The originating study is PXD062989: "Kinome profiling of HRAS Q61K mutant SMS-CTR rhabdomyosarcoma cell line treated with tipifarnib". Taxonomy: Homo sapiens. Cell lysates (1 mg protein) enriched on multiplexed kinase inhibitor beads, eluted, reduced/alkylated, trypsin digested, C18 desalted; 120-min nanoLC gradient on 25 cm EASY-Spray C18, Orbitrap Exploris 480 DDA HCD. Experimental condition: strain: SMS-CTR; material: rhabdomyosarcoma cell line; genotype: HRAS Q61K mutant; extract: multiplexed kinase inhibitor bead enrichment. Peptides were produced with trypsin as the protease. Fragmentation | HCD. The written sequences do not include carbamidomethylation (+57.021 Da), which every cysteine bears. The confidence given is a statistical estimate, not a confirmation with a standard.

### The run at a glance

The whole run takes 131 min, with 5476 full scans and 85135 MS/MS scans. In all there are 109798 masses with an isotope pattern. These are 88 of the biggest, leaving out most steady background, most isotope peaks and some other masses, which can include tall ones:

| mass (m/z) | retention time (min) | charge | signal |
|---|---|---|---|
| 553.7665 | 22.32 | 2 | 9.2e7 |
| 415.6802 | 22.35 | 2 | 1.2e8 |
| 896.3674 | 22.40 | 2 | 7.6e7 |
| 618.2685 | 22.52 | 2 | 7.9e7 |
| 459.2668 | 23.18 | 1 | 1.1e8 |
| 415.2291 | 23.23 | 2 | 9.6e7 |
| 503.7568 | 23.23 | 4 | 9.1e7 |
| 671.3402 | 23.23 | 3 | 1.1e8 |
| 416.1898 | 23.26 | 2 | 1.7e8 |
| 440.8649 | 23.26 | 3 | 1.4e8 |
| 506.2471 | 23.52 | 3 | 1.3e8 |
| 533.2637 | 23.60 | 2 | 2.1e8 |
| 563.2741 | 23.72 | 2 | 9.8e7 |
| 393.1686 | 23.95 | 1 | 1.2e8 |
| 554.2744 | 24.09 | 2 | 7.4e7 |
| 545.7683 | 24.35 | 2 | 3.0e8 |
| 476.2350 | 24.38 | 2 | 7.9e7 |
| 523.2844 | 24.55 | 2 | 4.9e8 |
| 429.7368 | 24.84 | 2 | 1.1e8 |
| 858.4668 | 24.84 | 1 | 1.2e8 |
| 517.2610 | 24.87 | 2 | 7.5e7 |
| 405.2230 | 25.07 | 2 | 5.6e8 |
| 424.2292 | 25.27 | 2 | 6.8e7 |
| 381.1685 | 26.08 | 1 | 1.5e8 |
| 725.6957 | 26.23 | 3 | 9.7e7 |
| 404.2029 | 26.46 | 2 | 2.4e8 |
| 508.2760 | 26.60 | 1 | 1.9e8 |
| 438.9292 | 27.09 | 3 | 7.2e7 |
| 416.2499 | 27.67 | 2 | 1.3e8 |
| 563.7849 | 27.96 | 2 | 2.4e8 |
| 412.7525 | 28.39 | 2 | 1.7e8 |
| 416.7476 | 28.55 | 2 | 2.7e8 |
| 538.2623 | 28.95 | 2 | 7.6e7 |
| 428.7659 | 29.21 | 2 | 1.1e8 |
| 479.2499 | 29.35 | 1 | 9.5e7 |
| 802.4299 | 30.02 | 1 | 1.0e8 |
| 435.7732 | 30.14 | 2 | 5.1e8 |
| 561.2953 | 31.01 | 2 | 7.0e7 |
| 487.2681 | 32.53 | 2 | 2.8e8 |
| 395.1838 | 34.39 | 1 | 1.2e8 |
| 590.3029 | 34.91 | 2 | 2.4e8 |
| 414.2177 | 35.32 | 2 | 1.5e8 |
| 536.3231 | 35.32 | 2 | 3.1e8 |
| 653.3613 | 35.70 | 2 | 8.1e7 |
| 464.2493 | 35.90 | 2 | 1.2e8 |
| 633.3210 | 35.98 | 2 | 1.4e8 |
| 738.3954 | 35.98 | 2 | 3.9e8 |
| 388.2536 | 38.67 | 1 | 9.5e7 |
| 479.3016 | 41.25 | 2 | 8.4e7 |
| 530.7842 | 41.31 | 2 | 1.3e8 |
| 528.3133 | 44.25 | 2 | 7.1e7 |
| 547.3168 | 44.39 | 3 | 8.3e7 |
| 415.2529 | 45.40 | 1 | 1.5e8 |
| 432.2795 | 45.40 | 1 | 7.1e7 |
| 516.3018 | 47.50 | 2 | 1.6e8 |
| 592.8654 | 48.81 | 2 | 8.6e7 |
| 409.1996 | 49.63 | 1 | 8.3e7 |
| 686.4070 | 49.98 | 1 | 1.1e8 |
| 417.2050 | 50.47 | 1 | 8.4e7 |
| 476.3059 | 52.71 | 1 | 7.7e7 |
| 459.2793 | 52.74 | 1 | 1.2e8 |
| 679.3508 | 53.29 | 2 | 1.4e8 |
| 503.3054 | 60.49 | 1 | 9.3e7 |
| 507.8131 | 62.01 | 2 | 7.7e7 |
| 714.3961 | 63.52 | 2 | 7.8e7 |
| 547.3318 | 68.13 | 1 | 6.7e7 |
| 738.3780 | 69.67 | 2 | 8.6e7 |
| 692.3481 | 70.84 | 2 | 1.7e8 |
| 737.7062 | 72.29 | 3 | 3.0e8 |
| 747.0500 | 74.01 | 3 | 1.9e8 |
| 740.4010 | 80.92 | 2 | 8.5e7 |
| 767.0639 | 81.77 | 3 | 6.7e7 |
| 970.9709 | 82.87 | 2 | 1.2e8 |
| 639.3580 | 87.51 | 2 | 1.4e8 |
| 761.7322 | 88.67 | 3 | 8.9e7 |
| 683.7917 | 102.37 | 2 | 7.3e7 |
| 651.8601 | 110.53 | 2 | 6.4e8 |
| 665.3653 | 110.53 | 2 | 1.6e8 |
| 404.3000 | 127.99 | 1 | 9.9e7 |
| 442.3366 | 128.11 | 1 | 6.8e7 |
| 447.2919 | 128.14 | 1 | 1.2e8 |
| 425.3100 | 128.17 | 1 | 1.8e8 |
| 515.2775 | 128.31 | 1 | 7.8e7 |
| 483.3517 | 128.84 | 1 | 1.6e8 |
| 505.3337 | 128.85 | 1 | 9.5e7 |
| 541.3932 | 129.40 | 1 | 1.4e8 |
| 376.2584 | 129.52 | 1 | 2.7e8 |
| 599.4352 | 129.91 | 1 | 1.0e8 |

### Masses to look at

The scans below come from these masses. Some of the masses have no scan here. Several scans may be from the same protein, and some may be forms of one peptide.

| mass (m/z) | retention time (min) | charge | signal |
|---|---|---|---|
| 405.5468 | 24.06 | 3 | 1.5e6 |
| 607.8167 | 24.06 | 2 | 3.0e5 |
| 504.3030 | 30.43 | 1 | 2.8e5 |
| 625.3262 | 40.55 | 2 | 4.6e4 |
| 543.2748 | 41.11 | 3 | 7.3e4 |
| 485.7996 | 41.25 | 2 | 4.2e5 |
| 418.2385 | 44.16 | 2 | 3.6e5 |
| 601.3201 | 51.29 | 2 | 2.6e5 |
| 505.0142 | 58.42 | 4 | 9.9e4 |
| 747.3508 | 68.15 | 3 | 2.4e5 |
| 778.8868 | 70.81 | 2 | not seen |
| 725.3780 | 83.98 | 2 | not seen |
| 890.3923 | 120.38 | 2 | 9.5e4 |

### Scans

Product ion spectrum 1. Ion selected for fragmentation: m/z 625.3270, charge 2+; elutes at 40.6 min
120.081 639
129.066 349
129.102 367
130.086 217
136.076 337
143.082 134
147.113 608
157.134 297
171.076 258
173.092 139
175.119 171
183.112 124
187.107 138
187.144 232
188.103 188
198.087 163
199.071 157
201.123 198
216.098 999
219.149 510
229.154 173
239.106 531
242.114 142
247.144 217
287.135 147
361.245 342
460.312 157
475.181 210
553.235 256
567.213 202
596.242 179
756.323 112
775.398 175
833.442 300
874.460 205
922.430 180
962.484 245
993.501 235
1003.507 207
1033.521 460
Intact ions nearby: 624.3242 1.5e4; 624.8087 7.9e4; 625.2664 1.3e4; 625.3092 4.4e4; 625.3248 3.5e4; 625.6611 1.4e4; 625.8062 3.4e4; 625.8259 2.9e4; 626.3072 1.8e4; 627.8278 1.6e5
Annotation:
| m/z | ion |
|---|---|
| 147.11 | y1 +K |
| 775.40 | y7 |
| 874.46 | y8 +V |
| 1003.51 | y9 +E |
| 247.14 | b2 +VF |
| 129.10 | y1-H2O |
| 130.09 | y1-NH3 |
| 219.15 | a2 |
| 120.08 | F immonium |
Putative IDs:
1) VFEVNASNLEK: medium
From: Leucine--tRNA ligase, cytoplasmic (LARS1, Q9P2J5), if the peptide is right

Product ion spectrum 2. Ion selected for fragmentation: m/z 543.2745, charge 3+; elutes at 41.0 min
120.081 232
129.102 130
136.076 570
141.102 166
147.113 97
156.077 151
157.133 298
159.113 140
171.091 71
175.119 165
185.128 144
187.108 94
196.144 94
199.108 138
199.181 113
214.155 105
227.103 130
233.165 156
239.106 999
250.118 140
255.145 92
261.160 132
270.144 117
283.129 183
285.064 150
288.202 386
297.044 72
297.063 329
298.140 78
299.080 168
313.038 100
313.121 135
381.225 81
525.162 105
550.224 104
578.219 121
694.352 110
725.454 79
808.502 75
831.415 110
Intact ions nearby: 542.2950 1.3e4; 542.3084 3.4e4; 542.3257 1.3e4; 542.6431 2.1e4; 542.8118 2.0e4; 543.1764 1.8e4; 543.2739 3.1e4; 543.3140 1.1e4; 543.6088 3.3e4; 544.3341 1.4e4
Annotation:
| m/z | ion |
|---|---|
| 175.12 | y1 +R |
| 288.20 | y2 +L |
| 694.35 | y5 +YQD |
| 831.42 | y6 +H |
| 298.14 | b3 +APE |
| 141.10 | a2 |
| 270.14 | a3 |
| 136.08 | Y immonium |
Putative IDs:
1) APESVLAEHYQDLR: medium
From: Nucleoside diphosphate kinase, mitochondrial (NME4, O00746), if the peptide is right

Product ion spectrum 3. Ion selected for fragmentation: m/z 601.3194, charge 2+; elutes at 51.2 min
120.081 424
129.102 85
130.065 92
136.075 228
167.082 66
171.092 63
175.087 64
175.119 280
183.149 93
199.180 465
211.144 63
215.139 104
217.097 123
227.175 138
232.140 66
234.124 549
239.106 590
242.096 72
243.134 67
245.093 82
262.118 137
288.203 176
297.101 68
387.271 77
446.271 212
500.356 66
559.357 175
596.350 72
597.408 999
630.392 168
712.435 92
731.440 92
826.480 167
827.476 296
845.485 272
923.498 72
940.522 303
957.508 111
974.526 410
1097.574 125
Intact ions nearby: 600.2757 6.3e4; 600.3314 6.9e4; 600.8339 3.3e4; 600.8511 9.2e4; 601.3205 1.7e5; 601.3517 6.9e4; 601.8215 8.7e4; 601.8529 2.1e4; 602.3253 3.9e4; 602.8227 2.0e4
Annotation:
| m/z | ion |
|---|---|
| 175.12 | y1 +R |
| 288.20 | y2 +L |
| 387.27 | y3 +V |
| 500.36 | y4 +L |
| 597.41 | y5 +P |
| 712.44 | y6 +D |
| 826.48 | y7 +N |
| 940.52 | y8 +N |
| 262.12 | b2 +NF |
| 923.50 | y8-NH3 |
| 245.09 | b2-NH3 |
| 234.12 | a2 |
| 183.15 | internal-PL-CO |
| 211.14 | internal-PL |
| 120.08 | F immonium |
Putative IDs:
1) NFNNDPLVLR: high
From: DNA dC->dU-editing enzyme APOBEC-3B (APOBEC3B, Q9UH17)

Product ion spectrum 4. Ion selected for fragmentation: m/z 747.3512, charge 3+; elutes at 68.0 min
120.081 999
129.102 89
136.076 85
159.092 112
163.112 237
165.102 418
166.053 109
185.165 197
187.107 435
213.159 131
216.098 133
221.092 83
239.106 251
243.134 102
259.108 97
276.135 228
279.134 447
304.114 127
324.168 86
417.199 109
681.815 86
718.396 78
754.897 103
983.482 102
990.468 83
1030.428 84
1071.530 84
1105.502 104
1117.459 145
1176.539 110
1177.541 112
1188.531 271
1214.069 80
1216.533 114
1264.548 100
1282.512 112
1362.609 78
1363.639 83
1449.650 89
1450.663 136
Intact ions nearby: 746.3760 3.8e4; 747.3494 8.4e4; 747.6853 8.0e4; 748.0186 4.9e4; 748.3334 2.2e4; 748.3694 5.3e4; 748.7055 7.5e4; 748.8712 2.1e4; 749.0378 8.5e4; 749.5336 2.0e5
Annotation:
| m/z | ion |
|---|---|
| 187.11 | y2 +PA |
| 324.17 | y3 +H |
| 990.47 | y10 |
| 1105.50 | y11 +D |
| 1176.54 | y12 +A |
| 1362.61 | y13 +W |
| 681.82 | y13^2+ |
| 1449.65 | y14 +S |
| 276.14 | b2 +FQ |
| 259.11 | b2-NH3 |
| 304.11 | internal-SSE |
| 417.20 | internal-SSEL |
| 120.08 | F immonium |
| 159.09 | W immonium |
| 1177.54 | y12 M+1 |
| 1450.66 | y14 M+1 |
Putative IDs:
1) FQSSELVSWADGGQHSSIHPA: fairly high
From: Nucleoside diphosphate kinase, mitochondrial (NME4, O00746)

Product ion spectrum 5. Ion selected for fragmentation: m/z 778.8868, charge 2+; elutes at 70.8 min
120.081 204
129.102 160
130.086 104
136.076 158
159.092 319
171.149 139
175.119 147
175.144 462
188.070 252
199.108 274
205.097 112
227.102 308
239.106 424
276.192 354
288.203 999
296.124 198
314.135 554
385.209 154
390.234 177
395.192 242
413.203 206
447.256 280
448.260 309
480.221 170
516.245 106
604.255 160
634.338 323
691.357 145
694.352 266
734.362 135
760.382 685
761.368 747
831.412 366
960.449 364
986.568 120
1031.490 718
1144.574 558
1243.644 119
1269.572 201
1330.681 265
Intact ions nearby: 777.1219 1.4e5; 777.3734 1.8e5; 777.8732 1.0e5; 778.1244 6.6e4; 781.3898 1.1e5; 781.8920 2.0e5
Annotation:
| m/z | ion |
|---|---|
| 175.12 | y1 +R |
| 288.20 | y2 +L |
| 694.35 | y5 +YQD |
| 831.41 | y6 +H |
| 960.45 | y7 +E |
| 1031.49 | y8 +A |
| 516.25 | y8^2+ |
| 1144.57 | y9 +L |
| 1243.64 | y10 +V |
| 1330.68 | y11 +S |
| 227.10 | b2 +PE |
| 314.14 | b3 +S |
| 413.20 | b4 +V |
| 1269.57 | b11 |
| 296.12 | b3-H2O |
| 395.19 | b4-H2O |
| 199.11 | a2 |
| 385.21 | a4 |
| 136.08 | Y immonium |
Putative IDs:
1) PESVLAEHYQDLR: high
From: Nucleoside diphosphate kinase, mitochondrial (NME4, O00746)

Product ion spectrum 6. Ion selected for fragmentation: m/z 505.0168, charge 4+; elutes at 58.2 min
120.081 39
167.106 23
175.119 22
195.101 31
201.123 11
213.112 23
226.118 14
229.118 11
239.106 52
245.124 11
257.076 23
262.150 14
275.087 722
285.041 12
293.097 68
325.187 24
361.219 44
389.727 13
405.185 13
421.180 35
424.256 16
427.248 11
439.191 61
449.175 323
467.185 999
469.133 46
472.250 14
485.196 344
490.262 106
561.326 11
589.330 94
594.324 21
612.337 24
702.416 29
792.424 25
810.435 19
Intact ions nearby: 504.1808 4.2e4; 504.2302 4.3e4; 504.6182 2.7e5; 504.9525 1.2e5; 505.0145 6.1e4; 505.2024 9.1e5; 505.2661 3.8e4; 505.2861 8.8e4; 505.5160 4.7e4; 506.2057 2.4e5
Annotation:
| m/z | ion |
|---|---|
| 175.12 | y1 +R |
| 472.25 | y4 +EAP |
| 561.33 | b5 |
| 120.08 | F immonium |
Putative IDs:
1) RPLGHFPDIHFVEEAPR: low
From: Arachidonate 12-lipoxygenase, 12R-type (ALOX12B, O75342), if the peptide is right
Probable co-eluting peptide: VPQVSTPTLVEVSR, 3+, precursor 504.62. Ions: y2 262.15, b3 325.19, y3 361.22, b4 424.26, y4 490.26, y5 589.33, b6 612.34, y6 702.42, b8 810.44

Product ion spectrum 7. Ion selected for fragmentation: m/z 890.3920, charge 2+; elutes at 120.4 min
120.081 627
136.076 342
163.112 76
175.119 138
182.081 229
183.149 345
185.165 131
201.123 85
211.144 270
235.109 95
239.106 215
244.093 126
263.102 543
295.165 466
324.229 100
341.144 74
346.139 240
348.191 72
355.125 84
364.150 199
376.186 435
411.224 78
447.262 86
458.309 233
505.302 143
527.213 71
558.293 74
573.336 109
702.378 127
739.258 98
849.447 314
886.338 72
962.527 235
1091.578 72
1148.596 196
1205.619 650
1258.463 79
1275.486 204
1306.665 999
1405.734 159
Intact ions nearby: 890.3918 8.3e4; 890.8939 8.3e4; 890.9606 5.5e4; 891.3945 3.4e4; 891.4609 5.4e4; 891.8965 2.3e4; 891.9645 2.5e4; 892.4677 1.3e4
Annotation:
| m/z | ion |
|---|---|
| 182.08 | y1 +Y |
| 295.17 | y2 +L |
| 505.30 | y4 +PI |
| 364.15 | b3 +DTF |
| 527.21 | b4 +Y |
| 1275.49 | b10 |
| 346.14 | b3-H2O |
| 739.26 | b6-NH3 |
| 1258.46 | b10-NH3 |
| 324.23 | internal-PIL |
| 341.14 | internal-NEP |
| 120.08 | F immonium |
| 136.08 | Y immonium |
Putative IDs:
1) DTFYDNFENEPILY: fairly high
From: DNA dC->dU-editing enzyme APOBEC-3B (APOBEC3B, Q9UH17) (or a close relative)

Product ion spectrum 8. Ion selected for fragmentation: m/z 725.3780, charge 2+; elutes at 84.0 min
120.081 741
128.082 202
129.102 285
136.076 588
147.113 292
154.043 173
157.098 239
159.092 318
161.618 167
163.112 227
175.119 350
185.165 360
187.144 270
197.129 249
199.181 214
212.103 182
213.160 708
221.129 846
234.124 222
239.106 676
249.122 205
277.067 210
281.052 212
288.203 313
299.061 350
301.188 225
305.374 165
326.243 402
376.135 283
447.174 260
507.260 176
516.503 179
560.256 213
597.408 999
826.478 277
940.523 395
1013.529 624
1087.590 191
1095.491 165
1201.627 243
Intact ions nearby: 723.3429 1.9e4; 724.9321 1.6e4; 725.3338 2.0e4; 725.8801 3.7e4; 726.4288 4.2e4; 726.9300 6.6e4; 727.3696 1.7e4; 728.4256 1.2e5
Against scan 3, the neutral mass is about 248.12 Da heavier. Recurring here: scan 3's y1, y2, y5, y7 and y8.
Annotation:
| m/z | ion |
|---|---|
| 175.12 | y1 +R |
| 288.20 | y2 +L |
| 597.41 | y5 +PLV |
| 826.48 | y7 +ND |
| 940.52 | y8 +N |
| 1087.59 | y9 +F |
| 1201.63 | y10 +N |
| 249.12 | b2 +TF |
| 221.13 | a2 |
| 326.24 | internal-LVL |
| 120.08 | F immonium |
Putative IDs:
1) TFNFNNDPLVLR: high
From: DNA dC->dU-editing enzyme APOBEC-3B (APOBEC3B, Q9UH17)

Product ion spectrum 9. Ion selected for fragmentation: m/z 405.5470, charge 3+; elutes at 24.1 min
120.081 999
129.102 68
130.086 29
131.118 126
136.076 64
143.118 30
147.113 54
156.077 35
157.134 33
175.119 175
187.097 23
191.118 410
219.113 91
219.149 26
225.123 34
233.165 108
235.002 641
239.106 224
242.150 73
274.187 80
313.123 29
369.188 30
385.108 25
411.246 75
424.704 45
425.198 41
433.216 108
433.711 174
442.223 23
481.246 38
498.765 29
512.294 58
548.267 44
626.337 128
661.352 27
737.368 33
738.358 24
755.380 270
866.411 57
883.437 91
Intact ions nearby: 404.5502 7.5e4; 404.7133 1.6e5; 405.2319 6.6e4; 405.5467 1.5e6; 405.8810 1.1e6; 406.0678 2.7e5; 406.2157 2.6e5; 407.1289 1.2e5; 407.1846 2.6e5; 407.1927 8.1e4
Annotation:
| m/z | ion |
|---|---|
| 175.12 | y1 +R |
| 274.19 | y2 +V |
| 411.25 | y3 +H |
| 512.29 | y4 +T |
| 626.34 | y5 +N |
| 755.38 | y6 +E |
| 883.44 | y7 +Q |
| 442.22 | y7^2+ |
| 498.77 | y8^2+ +L |
| 219.11 | b2 +AF |
| 737.37 | y6-H2O |
| 738.36 | y6-NH3 |
| 369.19 | y6-H2O^2+ |
| 866.41 | y7-NH3 |
| 433.22 | y7-H2O^2+ |
| 433.71 | y7-NH3^2+ |
| 191.12 | a2 |
| 242.15 | internal-LQ |
| 120.08 | F immonium |
Putative IDs:
1) AFLQENTHVR: high
From: DNA dC->dU-editing enzyme APOBEC-3B (APOBEC3B, Q9UH17) (or a close relative)

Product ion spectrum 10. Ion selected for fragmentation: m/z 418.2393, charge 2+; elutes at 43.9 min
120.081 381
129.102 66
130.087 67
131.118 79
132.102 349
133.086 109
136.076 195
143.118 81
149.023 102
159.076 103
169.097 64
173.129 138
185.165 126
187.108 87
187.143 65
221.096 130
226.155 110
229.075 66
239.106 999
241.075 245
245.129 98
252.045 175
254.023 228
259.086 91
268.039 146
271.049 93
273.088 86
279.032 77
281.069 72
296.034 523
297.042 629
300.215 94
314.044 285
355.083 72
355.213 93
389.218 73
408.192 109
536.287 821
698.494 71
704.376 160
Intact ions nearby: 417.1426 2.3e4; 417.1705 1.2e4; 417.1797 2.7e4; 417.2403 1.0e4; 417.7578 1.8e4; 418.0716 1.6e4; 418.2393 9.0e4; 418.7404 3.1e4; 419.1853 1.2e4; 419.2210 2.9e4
Annotation:
| m/z | ion |
|---|---|
| 132.10 | y1 +L |
| 226.16 | b2 +KP |
| 536.29 | b4 +FY |
| 704.38 | b6 +PA |
| 355.21 | b3-H2O |
| 408.19 | internal-PFY |
| 120.08 | F immonium |
| 136.08 | Y immonium |
Putative IDs:
1) KPFYPAL: medium
From: Nucleoside diphosphate kinase, mitochondrial (NME4, O00746), if the peptide is right

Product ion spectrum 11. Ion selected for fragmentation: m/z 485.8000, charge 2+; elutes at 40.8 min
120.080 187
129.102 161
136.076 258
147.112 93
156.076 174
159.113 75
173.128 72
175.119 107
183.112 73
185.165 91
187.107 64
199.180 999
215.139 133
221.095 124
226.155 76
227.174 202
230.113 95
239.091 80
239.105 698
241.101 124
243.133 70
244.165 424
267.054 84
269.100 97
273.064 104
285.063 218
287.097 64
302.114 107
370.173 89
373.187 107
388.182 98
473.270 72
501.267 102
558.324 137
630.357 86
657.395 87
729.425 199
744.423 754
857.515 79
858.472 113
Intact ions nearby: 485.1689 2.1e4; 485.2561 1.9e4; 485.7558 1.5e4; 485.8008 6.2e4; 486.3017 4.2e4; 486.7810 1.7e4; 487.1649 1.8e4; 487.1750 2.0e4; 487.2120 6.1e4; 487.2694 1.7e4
Annotation:
| m/z | ion |
|---|---|
| 147.11 | y1 +K |
| 244.17 | y2 +P |
| 558.32 | y5 +SNL |
| 657.40 | y6 +V |
| 744.42 | y7 +S |
| 857.52 | y8 +I |
| 227.17 | b2 +LI |
| 129.10 | y1-H2O |
| 226.16 | y2-H2O |
| 199.18 | a2 |
| 388.18 | internal-SVSN |
Putative IDs:
1) LISVSNLPK: high
From: Acidic leucine-rich nuclear phosphoprotein 32 family member B (ANP32B, Q92688)

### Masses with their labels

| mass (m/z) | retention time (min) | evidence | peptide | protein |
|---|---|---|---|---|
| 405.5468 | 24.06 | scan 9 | AFLQENTHVR | APOBEC3B (or a close relative) |
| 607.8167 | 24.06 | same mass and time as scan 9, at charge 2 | AFLQENTHVR | APOBEC3B (or a close relative) |
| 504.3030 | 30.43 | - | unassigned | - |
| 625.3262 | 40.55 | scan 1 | VFEVNASNLEK (uncertain) | LARS1, if the peptide is right |
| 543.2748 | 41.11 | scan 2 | APESVLAEHYQDLR (uncertain) | NME4, if the peptide is right |
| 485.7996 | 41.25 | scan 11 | LISVSNLPK | ANP32B |
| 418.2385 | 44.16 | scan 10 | KPFYPAL (uncertain) | NME4, if the peptide is right |
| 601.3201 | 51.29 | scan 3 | NFNNDPLVLR | APOBEC3B |
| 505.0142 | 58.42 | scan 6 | RPLGHFPDIHFVEEAPR (uncertain) | ALOX12B, if the peptide is right |
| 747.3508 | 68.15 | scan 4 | FQSSELVSWADGGQHSSIHPA | NME4 |
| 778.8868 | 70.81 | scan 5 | PESVLAEHYQDLR | NME4 |
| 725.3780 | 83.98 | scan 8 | TFNFNNDPLVLR | APOBEC3B |
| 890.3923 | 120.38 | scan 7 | DTFYDNFENEPILY | APOBEC3B (or a close relative) |

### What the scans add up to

- Scans 3, 7, 8 and 9: 4 peptides of DNA dC->dU-editing enzyme APOBEC-3B (APOBEC3B, Q9UH17). These scans cover residues 15-28, 199-210 and 295-304 of its 382 residues. 2 of the peptides could also come from a close relative.
- Scans 4 and 5: 2 peptides of Nucleoside diphosphate kinase, mitochondrial (NME4, O00746). These scans cover residues 77-89 and 167-187 of its 187 residues. Scans 2 and 10 may belong here too.